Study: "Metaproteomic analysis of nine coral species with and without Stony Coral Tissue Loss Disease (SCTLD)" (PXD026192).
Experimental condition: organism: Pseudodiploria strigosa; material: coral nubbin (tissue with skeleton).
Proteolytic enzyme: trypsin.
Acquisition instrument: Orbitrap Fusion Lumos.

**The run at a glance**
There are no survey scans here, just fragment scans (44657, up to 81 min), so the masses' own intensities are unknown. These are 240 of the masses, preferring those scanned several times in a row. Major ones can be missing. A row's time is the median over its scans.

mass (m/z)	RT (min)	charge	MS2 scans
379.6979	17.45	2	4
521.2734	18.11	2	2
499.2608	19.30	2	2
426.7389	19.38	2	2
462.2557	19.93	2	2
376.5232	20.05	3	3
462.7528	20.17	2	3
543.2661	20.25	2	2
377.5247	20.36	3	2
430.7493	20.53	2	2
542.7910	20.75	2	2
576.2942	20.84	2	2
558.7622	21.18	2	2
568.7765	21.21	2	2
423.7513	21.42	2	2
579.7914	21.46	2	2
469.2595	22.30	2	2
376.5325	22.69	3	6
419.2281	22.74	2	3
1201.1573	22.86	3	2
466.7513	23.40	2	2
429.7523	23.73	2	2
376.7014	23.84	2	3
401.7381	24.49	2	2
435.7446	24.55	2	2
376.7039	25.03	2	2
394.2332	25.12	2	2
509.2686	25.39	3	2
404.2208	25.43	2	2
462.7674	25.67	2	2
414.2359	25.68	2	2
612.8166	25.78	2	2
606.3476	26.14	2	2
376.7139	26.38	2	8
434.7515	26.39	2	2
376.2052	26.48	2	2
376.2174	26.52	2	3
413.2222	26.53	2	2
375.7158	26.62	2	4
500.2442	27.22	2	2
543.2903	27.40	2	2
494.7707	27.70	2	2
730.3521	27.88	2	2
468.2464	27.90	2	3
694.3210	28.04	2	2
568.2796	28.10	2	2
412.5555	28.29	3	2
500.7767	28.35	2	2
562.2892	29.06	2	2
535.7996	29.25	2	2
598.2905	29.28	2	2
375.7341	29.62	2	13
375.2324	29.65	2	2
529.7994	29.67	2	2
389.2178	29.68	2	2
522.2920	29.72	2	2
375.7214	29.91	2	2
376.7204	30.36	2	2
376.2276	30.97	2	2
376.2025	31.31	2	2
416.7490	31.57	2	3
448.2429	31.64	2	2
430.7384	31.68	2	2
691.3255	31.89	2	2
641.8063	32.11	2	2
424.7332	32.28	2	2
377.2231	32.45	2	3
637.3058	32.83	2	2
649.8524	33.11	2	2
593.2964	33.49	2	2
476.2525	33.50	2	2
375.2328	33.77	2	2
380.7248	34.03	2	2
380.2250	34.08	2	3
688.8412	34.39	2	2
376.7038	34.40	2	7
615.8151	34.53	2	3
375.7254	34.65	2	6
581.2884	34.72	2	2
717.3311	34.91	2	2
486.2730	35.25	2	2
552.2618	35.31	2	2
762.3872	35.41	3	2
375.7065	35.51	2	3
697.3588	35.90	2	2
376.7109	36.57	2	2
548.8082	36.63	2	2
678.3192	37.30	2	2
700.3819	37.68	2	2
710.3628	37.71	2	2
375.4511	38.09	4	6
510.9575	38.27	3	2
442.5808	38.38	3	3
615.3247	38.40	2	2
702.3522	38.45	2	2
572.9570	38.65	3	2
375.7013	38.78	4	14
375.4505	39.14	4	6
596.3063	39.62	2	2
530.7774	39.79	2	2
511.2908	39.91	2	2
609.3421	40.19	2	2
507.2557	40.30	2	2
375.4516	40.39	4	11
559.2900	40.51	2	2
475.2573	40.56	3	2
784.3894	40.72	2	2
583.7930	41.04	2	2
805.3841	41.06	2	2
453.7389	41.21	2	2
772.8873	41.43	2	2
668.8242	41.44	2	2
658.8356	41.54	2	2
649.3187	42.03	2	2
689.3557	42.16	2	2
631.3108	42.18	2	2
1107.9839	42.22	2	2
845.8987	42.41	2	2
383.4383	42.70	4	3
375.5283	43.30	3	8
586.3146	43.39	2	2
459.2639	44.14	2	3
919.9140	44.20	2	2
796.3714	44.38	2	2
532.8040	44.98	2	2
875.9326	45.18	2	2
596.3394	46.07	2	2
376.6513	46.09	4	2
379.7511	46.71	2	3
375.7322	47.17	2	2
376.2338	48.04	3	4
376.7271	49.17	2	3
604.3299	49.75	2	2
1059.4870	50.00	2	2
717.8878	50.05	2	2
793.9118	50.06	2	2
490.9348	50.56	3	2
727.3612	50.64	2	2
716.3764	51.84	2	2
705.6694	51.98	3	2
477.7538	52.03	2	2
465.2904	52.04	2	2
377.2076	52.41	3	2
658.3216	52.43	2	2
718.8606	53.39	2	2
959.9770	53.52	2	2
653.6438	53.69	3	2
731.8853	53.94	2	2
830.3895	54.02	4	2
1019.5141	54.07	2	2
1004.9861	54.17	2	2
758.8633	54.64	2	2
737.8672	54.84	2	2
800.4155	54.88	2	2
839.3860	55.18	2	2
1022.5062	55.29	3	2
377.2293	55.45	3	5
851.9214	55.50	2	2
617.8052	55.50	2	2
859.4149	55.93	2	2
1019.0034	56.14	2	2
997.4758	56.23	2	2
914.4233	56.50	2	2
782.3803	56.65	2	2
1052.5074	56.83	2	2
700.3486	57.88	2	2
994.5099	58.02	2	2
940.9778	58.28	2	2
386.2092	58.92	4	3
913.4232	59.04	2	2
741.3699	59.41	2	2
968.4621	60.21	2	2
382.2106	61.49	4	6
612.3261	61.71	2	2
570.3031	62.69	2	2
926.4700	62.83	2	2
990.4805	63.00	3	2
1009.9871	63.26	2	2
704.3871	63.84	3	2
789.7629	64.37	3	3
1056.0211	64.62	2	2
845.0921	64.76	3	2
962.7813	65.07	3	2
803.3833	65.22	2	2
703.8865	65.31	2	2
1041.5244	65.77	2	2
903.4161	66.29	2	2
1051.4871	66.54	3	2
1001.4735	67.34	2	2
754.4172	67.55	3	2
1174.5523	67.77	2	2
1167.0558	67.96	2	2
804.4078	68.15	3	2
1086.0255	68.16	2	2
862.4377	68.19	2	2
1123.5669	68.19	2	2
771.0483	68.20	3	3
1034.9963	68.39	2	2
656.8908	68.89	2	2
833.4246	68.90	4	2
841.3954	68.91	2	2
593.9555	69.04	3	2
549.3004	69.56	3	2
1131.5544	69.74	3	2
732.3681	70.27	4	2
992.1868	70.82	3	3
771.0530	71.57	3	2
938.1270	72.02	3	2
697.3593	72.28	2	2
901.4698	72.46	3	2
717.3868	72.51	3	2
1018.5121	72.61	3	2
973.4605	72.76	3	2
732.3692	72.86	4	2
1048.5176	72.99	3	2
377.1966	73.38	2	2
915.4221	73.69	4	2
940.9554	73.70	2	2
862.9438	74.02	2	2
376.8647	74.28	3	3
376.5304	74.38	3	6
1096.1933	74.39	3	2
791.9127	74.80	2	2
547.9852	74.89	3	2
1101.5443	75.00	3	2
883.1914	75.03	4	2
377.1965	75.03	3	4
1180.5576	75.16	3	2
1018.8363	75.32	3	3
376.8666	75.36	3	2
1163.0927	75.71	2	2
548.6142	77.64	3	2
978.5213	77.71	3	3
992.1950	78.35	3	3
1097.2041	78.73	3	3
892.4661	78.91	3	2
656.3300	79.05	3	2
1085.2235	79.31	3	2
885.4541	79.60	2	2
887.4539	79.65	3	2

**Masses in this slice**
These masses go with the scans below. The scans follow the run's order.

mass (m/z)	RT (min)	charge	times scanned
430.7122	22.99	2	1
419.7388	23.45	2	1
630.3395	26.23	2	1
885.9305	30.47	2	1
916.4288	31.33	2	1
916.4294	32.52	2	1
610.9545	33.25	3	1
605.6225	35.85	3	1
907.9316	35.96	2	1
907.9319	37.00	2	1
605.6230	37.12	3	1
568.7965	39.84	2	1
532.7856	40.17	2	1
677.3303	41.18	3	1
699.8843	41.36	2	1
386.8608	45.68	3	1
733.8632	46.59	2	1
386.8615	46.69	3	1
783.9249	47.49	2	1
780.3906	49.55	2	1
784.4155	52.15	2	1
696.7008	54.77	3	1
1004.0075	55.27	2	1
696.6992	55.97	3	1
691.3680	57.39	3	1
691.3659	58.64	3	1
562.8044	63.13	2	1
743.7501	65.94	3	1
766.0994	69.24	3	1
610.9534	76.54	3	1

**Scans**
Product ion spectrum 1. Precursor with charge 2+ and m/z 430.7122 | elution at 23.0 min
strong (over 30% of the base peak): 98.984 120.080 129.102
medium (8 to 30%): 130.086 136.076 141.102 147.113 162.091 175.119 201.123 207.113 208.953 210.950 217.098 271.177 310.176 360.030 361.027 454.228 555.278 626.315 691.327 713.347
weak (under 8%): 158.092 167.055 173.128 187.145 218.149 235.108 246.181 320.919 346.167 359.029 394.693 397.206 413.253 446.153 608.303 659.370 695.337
Ion assignments: 147.113 y1, 310.176 y2, 397.206 y3, 555.278 y5, 626.315 y6, 713.347 y7, 235.108 b2, 129.102 y1-H2O, 130.086 y1-NH3, 608.303 y6-H2O, 695.337 y7-H2O, 217.098 b2-H2O, 207.113 a2, 120.080 imm F, 136.076 imm Y
Rank 1: FSASASYK, 90%

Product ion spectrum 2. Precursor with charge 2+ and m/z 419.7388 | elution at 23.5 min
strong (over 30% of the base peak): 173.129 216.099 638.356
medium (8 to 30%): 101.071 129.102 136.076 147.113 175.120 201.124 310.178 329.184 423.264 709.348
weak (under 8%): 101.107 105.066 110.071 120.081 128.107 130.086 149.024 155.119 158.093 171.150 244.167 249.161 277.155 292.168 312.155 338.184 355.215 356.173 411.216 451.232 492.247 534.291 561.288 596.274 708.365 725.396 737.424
Ion assignments: 147.113 y1, 310.178 y2, 423.264 y3, 638.356 y5, 737.424 y6, 201.124 b2, 129.102 y1-H2O, 130.086 y1-NH3, 292.168 y2-H2O, 534.291 y4-NH3, 173.129 a2, 216.099 internal-SQ, 249.161 internal-LY-CO, 277.155 internal-LY, 329.184 internal-SQL, 492.247 internal-SQLY, 101.071 imm Q, 101.107 imm K, 136.076 imm Y
Rank 1: TVSQLYK, 85%

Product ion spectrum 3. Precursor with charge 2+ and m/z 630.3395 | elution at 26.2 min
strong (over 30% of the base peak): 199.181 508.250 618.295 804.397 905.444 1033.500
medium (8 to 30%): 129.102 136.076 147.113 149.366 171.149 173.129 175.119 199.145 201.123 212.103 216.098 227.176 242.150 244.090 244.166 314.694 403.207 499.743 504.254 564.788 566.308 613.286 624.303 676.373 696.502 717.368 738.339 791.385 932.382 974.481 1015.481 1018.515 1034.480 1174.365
Ion assignments: 175.119 y1, 403.207 y4, 504.254 y5, 618.295 y6, 717.368 y7, 804.397 y8, 905.444 y9, 1033.500 y10, 227.176 b2, 1015.481 y10-H2O, 508.250 y10-H2O(2+), 564.788 y11-H2O(2+), 199.181 a2, 216.098 internal-NT, 242.150 internal-LQ
Rank 1: LLQTSVNTGNGR, 99%

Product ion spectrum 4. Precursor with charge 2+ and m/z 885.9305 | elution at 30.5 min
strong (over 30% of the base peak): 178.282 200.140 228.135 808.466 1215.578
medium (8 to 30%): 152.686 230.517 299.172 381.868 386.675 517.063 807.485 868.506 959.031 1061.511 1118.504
Ion assignments: 1061.511 y10, 1215.578 y12, 228.135 b2, 299.172 b3, 200.140 a2
Rank 1: NLAEQPGPGSSEQELSK, 90%

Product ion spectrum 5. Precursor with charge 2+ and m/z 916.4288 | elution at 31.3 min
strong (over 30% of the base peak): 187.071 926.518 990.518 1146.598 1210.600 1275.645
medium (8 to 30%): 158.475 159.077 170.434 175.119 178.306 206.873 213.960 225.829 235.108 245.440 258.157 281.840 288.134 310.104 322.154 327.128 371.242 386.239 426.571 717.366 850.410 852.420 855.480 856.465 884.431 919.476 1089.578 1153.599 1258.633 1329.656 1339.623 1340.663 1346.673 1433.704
Ion assignments: 175.119 y1, 322.154 y2, 919.476 y7, 990.518 y8, 1339.623 y11, 187.071 b2, 258.157 y2-CH4SO, 371.242 y3-CH4SO, 855.480 y7-CH4SO, 926.518 y8-CH4SO, 1089.578 y9-CH4SO, 1275.645 y11-CH4SO, 1346.673 y12-CH4SO, 1433.704 y13-CH4SO, 159.077 a2
Rank 1: GEFSADAYANNQKIM(ox)R at M+1, 90%

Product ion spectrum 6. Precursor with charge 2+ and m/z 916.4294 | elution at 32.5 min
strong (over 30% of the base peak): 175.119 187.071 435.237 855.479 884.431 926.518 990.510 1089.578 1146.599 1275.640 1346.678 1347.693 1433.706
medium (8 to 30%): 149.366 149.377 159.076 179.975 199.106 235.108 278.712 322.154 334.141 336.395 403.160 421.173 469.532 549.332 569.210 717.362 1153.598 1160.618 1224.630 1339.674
Ion assignments: 175.119 y1, 322.154 y2, 435.237 y3, 990.510 y8, 1153.598 y9, 1224.630 y10, 187.071 b2, 334.141 b3, 421.173 b4, 855.479 y7-CH4SO, 926.518 y8-CH4SO, 1089.578 y9-CH4SO, 1160.618 y10-CH4SO, 1275.640 y11-CH4SO, 1346.678 y12-CH4SO, 403.160 b4-H2O, 159.076 a2
Rank 1: GEFSADAYANNQKIM(ox)R at M+1, 99%

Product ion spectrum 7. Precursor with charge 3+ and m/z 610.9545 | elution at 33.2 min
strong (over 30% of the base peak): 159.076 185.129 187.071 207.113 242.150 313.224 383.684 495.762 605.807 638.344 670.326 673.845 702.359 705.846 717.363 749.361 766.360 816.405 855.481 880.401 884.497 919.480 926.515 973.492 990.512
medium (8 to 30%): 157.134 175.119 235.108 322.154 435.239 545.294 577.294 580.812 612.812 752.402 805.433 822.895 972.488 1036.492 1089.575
Ion assignments: 175.119 y1, 322.154 y2, 435.239 y3, 805.433 y6, 919.480 y7, 990.512 y8, 495.762 y8(2+), 577.294 y9(2+), 612.812 y10(2+), 670.326 y11(2+), 705.846 y12(2+), 749.361 y13(2+), 822.895 y14(2+), 187.071 b2, 855.481 y7-CH4SO, 926.515 y8-CH4SO, 973.492 y8-NH3, 1089.575 y9-CH4SO, 545.294 y9-CH4SO(2+), 580.812 y10-CH4SO(2+), 673.845 y12-CH4SO(2+), 717.363 y13-CH4SO(2+), 159.076 a2
Rank 1: GEFSADAYANNQKIM(ox)R, 99%

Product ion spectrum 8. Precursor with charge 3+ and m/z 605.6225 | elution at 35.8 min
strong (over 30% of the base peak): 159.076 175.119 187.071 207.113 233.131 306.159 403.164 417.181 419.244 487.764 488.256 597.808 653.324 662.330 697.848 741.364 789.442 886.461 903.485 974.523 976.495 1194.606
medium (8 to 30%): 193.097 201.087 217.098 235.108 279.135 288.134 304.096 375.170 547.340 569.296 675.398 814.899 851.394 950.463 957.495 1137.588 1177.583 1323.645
Compared with scan 7, this peptide measures about 16.00 Da lighter. The peaks in common include scan 7's b2 and y1. Shifted by that mass: scan 7's y2 to 306.159, y3 to 419.244, y6 to 789.442, y7 to 903.485, y8 to 974.523.
Ion assignments: 175.119 y1, 306.159 y2, 419.244 y3, 547.340 y4, 675.398 y5, 789.442 y6, 903.485 y7, 974.523 y8, 487.764 y8(2+), 1137.588 y9, 569.296 y9(2+), 1323.645 y11, 662.330 y11(2+), 697.848 y12(2+), 741.364 y13(2+), 814.899 y14(2+), 187.071 b2, 886.461 y7-NH3, 957.495 y8-NH3, 653.324 y11-H2O(2+), 403.164 b4-H2O, 159.076 a2, 207.113 internal-FS-CO, 217.098 internal-FS-H2O, 235.108 internal-FS
Rank 1: GEFSADAYANNQKIMR, 99%

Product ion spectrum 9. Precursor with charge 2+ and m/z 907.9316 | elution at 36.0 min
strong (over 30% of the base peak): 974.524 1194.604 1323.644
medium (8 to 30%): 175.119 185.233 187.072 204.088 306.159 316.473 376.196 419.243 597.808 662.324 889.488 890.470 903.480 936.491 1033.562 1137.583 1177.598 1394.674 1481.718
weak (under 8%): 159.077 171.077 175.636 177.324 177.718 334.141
Same neutral mass as scan 8, at another charge and at about the same time. Shared peaks include scan 8's y1, y2, y3, y7, y8, y9, y11 and y11(2+).
Ion assignments: 175.119 y1, 306.159 y2, 419.243 y3, 903.480 y7, 974.524 y8, 1137.583 y9, 1323.644 y11, 662.324 y11(2+), 1394.674 y12, 1481.718 y13, 187.072 b2, 334.141 b3, 159.077 a2
Rank 1: GEFSADAYANNQKIMR, 99%

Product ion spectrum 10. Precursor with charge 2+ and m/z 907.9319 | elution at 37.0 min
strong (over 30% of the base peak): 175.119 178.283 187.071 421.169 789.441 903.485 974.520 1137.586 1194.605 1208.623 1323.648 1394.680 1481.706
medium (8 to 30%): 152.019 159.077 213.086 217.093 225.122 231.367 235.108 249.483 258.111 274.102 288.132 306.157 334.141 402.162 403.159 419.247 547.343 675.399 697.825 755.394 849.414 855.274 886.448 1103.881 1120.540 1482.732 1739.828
Same precursor as scan 9. The peaks in common include that scan's y2, y3, y7, y8, y9, y11, y12 and y13.
Ion assignments: 175.119 y1, 306.157 y2, 419.247 y3, 547.343 y4, 675.399 y5, 789.441 y6, 903.485 y7, 974.520 y8, 1137.586 y9, 1208.623 y10, 1323.648 y11, 1394.680 y12, 1481.706 y13, 187.071 b2, 334.141 b3, 421.169 b4, 886.448 y7-NH3, 1739.828 y15-H2O, 403.159 b4-H2O, 159.077 a2, 235.108 internal-FS, 258.111 internal-ADA, 274.102 internal-SAD
Rank 1: GEFSADAYANNQKIMR, 99%

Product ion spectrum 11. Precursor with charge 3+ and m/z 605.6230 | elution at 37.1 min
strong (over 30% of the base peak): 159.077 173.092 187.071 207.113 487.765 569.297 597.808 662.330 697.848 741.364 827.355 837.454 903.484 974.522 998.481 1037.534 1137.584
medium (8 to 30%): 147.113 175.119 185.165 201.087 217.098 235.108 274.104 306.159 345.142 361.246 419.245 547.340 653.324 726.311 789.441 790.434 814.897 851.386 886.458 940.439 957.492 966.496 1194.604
Same neutral mass as scan 9, in a different charge state. Recurring here: that scan's b2, y1, y2, y3, y7, y8, y9 and y11(2+).
Ion assignments: 175.119 y1, 306.159 y2, 419.245 y3, 547.340 y4, 789.441 y6, 903.484 y7, 974.522 y8, 487.765 y8(2+), 1137.584 y9, 569.297 y9(2+), 662.330 y11(2+), 697.848 y12(2+), 741.364 y13(2+), 814.897 y14(2+), 187.071 b2, 886.458 y7-NH3, 957.492 y8-NH3, 653.324 y11-H2O(2+), 159.077 a2, 207.113 internal-FS-CO, 217.098 internal-FS-H2O, 235.108 internal-FS, 274.104 internal-SAD, 345.142 internal-SADA
Rank 1: GEFSADAYANNQKIMR, 99%

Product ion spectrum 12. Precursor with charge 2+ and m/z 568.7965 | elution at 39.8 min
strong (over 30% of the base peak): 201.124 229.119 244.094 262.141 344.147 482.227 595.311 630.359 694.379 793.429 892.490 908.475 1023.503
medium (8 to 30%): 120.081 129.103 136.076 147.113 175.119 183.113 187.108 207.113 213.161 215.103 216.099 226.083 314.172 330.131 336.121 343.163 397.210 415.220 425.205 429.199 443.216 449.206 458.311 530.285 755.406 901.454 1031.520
Ion assignments: 147.113 y1, 262.141 y2, 425.205 y3, 482.227 y4, 595.311 y5, 694.379 y6, 908.475 y8, 1023.503 y9, 229.119 b2, 344.147 b3, 443.216 b4, 129.103 y1-H2O, 201.124 a2, 415.220 a4, 187.108 internal-DV-CO, 213.161 internal-VL, 215.103 internal-DV, 314.172 internal-DVV, 330.131 internal-DDV, 336.121 internal-GYD, 429.199 internal-DDVV, 449.206 internal-LGYD, 136.076 imm Y
Rank 1: IDDVVLGYDK, 99%

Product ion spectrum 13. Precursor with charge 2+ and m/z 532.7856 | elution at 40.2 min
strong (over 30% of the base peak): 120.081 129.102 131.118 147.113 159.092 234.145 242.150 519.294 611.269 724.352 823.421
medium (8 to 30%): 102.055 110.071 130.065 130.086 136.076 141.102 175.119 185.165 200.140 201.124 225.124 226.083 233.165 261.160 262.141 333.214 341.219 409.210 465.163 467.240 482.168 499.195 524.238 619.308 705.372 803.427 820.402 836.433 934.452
Ion assignments: 147.113 y1, 262.141 y2, 409.210 y3, 524.238 y4, 611.269 y5, 724.352 y6, 823.421 y7, 242.150 b2, 341.219 b3, 803.427 b7, 129.102 y1-H2O, 130.086 y1-NH3, 934.452 y8-NH3, 467.240 y8-H2O(2+), 225.124 b2-NH3, 201.124 internal-IS, 465.163 internal-SDFD, 120.081 imm F
Rank 1: LQVISDFDK, 99%
Likely also present: ENDWWVSK [z=2] - 234.145 y2, 333.214 y3, 519.294 y4, 705.372 y5, 820.402 y6

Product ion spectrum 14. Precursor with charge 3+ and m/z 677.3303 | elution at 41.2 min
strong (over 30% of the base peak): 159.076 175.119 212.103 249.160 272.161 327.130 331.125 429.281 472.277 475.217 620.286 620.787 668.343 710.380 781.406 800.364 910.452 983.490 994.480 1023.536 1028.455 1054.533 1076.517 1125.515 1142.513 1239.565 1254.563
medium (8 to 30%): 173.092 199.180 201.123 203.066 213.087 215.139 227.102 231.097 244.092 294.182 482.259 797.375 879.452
Ion assignments: 429.281 y4, 879.452 y8, 994.480 y9, 1125.515 y10, 1254.563 y11, 159.076 b2, 272.161 b3
Rank 1: TGIIYNNEMDDFSTPGKK, 90%

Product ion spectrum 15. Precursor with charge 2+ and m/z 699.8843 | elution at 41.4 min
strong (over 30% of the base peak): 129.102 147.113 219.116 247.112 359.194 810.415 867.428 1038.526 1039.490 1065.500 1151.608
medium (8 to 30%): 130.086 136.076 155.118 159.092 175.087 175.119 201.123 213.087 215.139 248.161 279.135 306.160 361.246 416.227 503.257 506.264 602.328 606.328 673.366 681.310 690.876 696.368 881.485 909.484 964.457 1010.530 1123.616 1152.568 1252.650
Ion assignments: 147.113 y1, 248.161 y2, 361.246 y3, 696.368 b6, 810.415 b7, 909.484 b8, 1038.526 b9, 1151.608 b10, 1252.650 b11, 129.102 y1-H2O, 130.086 y1-NH3, 881.485 a8, 1010.530 a9, 1123.616 a10, 690.876 precursor-H2O(2+)
Rank 1: (pyro)-QRLSVENVELTK, 99%

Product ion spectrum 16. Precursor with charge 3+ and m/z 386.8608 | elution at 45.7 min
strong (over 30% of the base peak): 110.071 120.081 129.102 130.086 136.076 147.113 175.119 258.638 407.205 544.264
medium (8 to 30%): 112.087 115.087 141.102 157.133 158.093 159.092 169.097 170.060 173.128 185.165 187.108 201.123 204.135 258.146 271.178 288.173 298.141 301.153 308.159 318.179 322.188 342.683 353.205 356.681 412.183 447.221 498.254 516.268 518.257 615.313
Ion assignments: 147.113 y1, 204.135 y2, 318.179 y3, 447.221 y4, 518.257 y5, 615.313 y6, 308.159 y6(2+), 498.254 y9(2+), 407.205 b3, 544.264 b4, 356.681 b6(2+), 129.102 y1-H2O, 130.086 y1-NH3, 187.108 y2-NH3, 301.153 y3-NH3, 516.268 a4, 141.102 internal-PA-CO, 169.097 internal-PA, 298.141 internal-PAE, 412.183 internal-PAEN, 110.071 imm H, 112.087 imm R-NH3, 136.076 imm Y
Rank 1: YSRHPAENGK, 99%

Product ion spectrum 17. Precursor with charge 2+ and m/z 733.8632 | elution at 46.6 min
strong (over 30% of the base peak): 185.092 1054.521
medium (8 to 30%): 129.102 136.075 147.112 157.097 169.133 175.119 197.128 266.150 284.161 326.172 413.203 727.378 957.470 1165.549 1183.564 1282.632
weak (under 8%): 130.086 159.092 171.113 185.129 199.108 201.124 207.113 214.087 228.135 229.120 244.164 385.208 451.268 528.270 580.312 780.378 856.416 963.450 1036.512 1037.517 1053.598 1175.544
Ion assignments: 175.119 y1, 451.268 y3, 580.312 y4, 727.378 y5, 856.416 y6, 957.470 y7, 1054.521 y8, 1183.564 y9, 1282.632 y10, 185.092 b2, 284.161 b3, 413.203 b4, 1036.512 y8-H2O, 1165.549 y9-H2O, 266.150 b3-H2O, 157.097 a2, 385.208 a4, 169.133 internal-PV-CO, 171.113 internal-PT-CO, 197.128 internal-PV, 199.108 internal-PT, 201.124 internal-VE-CO, 229.120 internal-VE, 326.172 internal-PVE, 136.075 imm Y, 1037.517 y8-H2O isotope
Rank 1: SPVEPTEFEYLR, 99%

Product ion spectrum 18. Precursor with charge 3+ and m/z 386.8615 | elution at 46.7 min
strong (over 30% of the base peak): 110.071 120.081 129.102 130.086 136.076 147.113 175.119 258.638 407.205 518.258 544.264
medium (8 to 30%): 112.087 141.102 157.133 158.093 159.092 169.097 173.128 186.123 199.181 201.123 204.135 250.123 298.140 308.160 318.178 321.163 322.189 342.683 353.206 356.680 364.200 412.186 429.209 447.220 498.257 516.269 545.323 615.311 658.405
The same precursor as scan 16. Shared peaks include that scan's y1, y2, y3, y4, y5, y6, y6(2+) and y9(2+).
Ion assignments: 147.113 y1, 204.135 y2, 318.178 y3, 447.220 y4, 518.258 y5, 615.311 y6, 308.160 y6(2+), 498.257 y9(2+), 407.205 b3, 544.264 b4, 321.163 b5(2+), 356.680 b6(2+), 129.102 y1-H2O, 130.086 y1-NH3, 186.123 y2-H2O, 429.209 y4-H2O, 516.269 a4, 141.102 internal-PA-CO, 169.097 internal-PA, 298.140 internal-PAE, 412.186 internal-PAEN, 110.071 imm H, 112.087 imm R-NH3, 136.076 imm Y
Rank 1: YSRHPAENGK, 99%

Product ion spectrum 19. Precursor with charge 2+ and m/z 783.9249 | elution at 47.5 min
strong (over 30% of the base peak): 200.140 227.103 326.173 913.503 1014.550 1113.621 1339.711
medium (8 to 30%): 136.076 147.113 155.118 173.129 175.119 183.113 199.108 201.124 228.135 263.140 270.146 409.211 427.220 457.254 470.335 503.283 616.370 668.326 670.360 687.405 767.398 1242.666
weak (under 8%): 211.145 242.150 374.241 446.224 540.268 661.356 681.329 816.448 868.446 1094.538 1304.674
Ion assignments: 147.113 y1, 374.241 y3, 503.283 y4, 616.370 y5, 687.405 y6, 816.448 y7, 913.503 y8, 457.254 y8(2+), 1014.550 y9, 1113.621 y10, 1242.666 y11, 1339.711 y12, 670.360 y12(2+), 228.135 b2, 661.356 y12-H2O(2+), 200.140 a2, 173.129 internal-VT-CO, 183.113 internal-VT-H2O, 199.108 internal-TP, 201.124 internal-VT, 211.145 internal-LP, 227.103 internal-PE, 326.173 internal-PEV, 427.220 internal-PEVT, 540.268 internal-PEALE, 668.326 internal-PEALEQ
Rank 1: NLPEVTPEALEQVK, 99%

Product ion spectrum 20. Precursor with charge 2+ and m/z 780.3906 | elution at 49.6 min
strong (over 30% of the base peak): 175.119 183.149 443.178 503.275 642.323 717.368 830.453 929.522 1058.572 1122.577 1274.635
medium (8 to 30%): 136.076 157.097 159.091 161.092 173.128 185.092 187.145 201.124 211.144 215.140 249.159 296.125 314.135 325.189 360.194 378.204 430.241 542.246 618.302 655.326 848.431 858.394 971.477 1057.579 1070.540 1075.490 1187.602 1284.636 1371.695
Ion assignments: 175.119 y1, 503.275 y4, 618.302 y5, 717.368 y6, 830.453 y7, 929.522 y8, 1058.572 y9, 1187.602 y10, 1274.635 y11, 1371.695 y12, 161.092 a2, 157.097 internal-SP-CO, 185.092 internal-SP, 296.125 internal-PSE-H2O, 314.135 internal-PSE, 443.178 internal-PSEE, 542.246 internal-PSEEV, 159.091 imm W
Rank 1: TSPSEEVIVDAWAR, 99%

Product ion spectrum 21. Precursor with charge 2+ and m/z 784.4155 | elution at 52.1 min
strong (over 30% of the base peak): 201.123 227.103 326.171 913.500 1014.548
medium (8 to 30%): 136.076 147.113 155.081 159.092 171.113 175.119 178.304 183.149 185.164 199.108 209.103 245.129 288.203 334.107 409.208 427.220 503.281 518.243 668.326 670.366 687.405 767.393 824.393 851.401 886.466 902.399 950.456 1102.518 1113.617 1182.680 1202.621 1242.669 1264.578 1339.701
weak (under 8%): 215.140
Against scan 19, the neutral mass is about 0.98 Da heavier. The peaks in common include that scan's y4, y6, y8, y9, y10, y11, y12 and y12(2+).
Ion assignments: 147.113 y1, 503.281 y4, 687.405 y6, 913.500 y8, 1014.548 y9, 1113.617 y10, 1242.669 y11, 1339.701 y12, 670.366 y12(2+), 326.171 b3, 201.123 a2, 171.113 internal-TP-CO, 199.108 internal-TP, 227.103 internal-PE, 427.220 internal-PEVT, 668.326 internal-PEALEQ
Rank 1: N(deam)LPEVTPEALEQVK, 95%

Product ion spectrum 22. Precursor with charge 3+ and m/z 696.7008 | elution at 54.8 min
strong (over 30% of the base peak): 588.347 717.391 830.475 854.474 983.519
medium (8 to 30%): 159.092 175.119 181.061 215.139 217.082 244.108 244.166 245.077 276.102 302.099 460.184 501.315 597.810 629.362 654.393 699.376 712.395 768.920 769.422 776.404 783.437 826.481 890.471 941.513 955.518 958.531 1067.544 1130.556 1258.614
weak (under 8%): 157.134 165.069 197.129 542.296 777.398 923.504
Ion assignments: 175.119 y1, 501.315 y4, 588.347 y5, 717.391 y6, 830.475 y7, 958.531 y8, 654.393 b6, 783.437 b7, 854.474 b8, 983.519 b9, 1130.556 b10, 1258.614 b11, 699.376 y6-H2O, 941.513 y8-NH3, 157.134 a2, 826.481 a8, 955.518 a9, 217.082 internal-ES, 276.102 internal-M(ox)Q
Rank 1: LAARLEEAEM(ox)QIESLNVR, 99%

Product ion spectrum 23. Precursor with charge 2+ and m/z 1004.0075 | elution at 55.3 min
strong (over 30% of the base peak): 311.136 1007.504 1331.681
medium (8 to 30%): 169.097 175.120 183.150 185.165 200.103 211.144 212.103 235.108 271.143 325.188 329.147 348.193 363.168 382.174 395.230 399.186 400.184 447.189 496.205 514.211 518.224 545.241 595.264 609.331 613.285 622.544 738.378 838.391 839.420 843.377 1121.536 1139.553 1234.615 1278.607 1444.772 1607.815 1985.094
Ion assignments: none made
Rank 1: no reliable match

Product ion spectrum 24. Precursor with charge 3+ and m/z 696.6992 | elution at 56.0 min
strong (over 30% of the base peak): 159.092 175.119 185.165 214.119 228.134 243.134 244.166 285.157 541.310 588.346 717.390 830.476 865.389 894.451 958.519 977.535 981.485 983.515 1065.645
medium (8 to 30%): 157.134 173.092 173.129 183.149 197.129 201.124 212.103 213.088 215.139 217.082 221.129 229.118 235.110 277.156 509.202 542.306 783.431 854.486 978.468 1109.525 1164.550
Same precursor as scan 22. Recurring here: that scan's b7, b8, b9, y1, y5, y6, y7 and y8.
Ion assignments: 175.119 y1, 588.346 y5, 717.390 y6, 830.476 y7, 958.519 y8, 783.431 b7, 854.486 b8, 983.515 b9, 157.134 a2
Rank 1: LAARLEEAEM(ox)QIESLNVR, 90%

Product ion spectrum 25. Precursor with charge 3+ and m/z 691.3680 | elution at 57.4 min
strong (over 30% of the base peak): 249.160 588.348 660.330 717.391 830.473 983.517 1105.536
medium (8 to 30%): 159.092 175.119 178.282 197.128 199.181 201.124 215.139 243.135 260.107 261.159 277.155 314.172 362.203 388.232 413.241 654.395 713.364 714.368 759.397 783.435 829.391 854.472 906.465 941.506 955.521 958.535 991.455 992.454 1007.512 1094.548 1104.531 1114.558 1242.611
Relative to scan 24, the neutral mass is about 15.99 Da lighter. The peaks in common include scan 24's b7, b8, b9, y1, y5, y6, y7 and y8.
Ion assignments: 175.119 y1, 388.232 y3, 588.348 y5, 717.391 y6, 830.473 y7, 958.535 y8, 654.395 b6, 783.435 b7, 854.472 b8, 983.517 b9, 1114.558 b10, 1242.611 b11, 941.506 y8-NH3, 955.521 a9, 201.124 internal-SL, 215.139 internal-LE-CO, 243.135 internal-LE, 260.107 internal-MQ
Rank 1: LAARLEEAEMQIESLNVR, 99%
Likely also present: YILYDFGFTNK [z=2] - 277.155 b2, 362.203 y3, 713.364 y6, 991.455 y8, 1104.531 y9

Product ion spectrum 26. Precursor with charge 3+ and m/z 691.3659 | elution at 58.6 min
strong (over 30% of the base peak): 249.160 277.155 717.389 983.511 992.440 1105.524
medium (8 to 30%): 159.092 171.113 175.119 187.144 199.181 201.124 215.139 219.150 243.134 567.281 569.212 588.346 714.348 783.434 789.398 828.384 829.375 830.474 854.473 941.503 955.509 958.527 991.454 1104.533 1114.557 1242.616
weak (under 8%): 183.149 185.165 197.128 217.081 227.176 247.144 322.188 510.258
The same precursor as scan 25. Recurring here: that scan's b9, b10, b11, y1, y5, y6, y7 and y8.
Ion assignments: 175.119 y1, 588.346 y5, 717.389 y6, 830.474 y7, 958.527 y8, 783.434 b7, 854.473 b8, 983.511 b9, 1114.557 b10, 1242.616 b11, 941.503 y8-NH3
Rank 1: LAARLEEAEMQIESLNVR, 90%

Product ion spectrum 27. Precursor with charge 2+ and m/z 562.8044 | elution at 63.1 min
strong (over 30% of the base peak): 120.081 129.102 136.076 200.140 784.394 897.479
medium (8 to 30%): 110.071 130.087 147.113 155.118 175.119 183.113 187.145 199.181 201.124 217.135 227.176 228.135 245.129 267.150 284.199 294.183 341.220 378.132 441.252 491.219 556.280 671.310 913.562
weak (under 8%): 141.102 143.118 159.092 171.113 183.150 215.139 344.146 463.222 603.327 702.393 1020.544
Ion assignments: 147.113 y1, 294.183 y2, 441.252 y3, 556.280 y4, 671.310 y5, 784.394 y6, 897.479 y7, 228.135 b2, 341.220 b3, 129.102 y1-H2O, 130.087 y1-NH3, 200.140 a2, 199.181 internal-LL-CO, 227.176 internal-LL, 344.146 internal-LDD, 378.132 internal-DDF, 491.219 internal-LDDF, 120.081 imm F
Rank 1: NLLLDDFFK, 99%

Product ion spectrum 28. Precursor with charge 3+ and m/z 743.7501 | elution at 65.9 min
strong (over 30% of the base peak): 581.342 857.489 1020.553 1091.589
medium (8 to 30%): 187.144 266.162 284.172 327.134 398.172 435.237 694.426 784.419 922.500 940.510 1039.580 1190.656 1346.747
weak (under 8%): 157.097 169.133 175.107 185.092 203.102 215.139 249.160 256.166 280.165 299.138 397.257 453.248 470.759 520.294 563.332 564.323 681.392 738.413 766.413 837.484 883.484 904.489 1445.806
Ion assignments: 837.484 b8
Rank 1: IVQSPPSKTFPSLDTIELQK at M+1, 30%; else LINVLNSEGIGNVKTVSSEKK, 10%

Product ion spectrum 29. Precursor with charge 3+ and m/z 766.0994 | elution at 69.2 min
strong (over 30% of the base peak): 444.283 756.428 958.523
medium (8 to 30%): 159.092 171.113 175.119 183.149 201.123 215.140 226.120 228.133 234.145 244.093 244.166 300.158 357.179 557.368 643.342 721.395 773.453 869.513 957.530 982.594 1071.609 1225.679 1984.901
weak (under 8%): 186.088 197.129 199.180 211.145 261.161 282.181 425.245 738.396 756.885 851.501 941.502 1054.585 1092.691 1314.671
Ion assignments: 234.145 y2, 444.283 y4, 557.368 y5, 958.523 y9, 1071.609 y10, 186.088 b2, 643.342 b6, 756.428 b7, 869.513 b8, 982.594 b9, 1225.679 b11, 941.502 y9-NH3, 1054.585 y10-NH3, 851.501 b8-H2O, 171.113 internal-IG, 183.149 internal-IP-CO, 197.129 internal-TL-H2O, 201.123 internal-IS, 211.145 internal-IP, 215.140 internal-TL, 228.133 internal-LN, 244.093 internal-NE, 300.158 internal-EIG, 357.179 internal-LNE
Rank 1: ANKTLDIILNEIGQTN(deam)IPISK, 95%

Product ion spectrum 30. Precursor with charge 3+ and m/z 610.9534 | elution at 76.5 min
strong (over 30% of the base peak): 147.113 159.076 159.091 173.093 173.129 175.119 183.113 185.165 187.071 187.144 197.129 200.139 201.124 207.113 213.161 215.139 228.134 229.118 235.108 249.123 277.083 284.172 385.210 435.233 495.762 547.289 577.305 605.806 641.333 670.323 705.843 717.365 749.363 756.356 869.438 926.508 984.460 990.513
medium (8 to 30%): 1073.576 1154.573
The same precursor as scan 7, but 43 min later. The peaks in common include that scan's b2, y1, y8, y8(2+), y11(2+), y12(2+) and y13(2+).
Ion assignments: 175.119 y1, 990.513 y8, 495.762 y8(2+), 670.323 y11(2+), 705.843 y12(2+), 749.363 y13(2+), 187.071 b2, 159.076 a2
Rank 1: GEFSADAYANNQKIM(ox)R, 90%

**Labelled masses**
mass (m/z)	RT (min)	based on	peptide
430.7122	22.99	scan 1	FSASASYK
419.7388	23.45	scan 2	TVSQLYK
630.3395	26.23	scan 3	LLQTSVNTGNGR
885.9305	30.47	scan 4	NLAEQPGPGSSEQELSK
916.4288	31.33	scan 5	GEFSADAYANNQKIM(ox)R at M+1
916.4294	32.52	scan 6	GEFSADAYANNQKIM(ox)R at M+1
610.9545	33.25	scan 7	GEFSADAYANNQKIM(ox)R
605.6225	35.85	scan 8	GEFSADAYANNQKIMR
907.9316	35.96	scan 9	GEFSADAYANNQKIMR
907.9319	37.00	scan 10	GEFSADAYANNQKIMR
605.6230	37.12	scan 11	GEFSADAYANNQKIMR
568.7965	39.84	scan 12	IDDVVLGYDK
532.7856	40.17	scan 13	LQVISDFDK
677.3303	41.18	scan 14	TGIIYNNEMDDFSTPGKK
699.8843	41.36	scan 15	(pyro)-QRLSVENVELTK
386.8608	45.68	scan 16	YSRHPAENGK
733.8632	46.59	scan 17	SPVEPTEFEYLR
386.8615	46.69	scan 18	YSRHPAENGK
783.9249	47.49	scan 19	NLPEVTPEALEQVK
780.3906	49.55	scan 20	TSPSEEVIVDAWAR
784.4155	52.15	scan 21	N(deam)LPEVTPEALEQVK
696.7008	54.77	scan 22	LAARLEEAEM(ox)QIESLNVR
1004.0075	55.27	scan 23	unknown
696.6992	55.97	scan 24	LAARLEEAEM(ox)QIESLNVR
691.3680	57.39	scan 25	LAARLEEAEMQIESLNVR
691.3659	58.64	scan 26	LAARLEEAEMQIESLNVR
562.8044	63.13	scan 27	NLLLDDFFK
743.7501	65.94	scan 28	IVQSPPSKTFPSLDTIELQK at M+1 (only a guess)
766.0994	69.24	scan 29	ANKTLDIILNEIGQTN(deam)IPISK
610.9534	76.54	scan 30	GEFSADAYANNQKIM(ox)R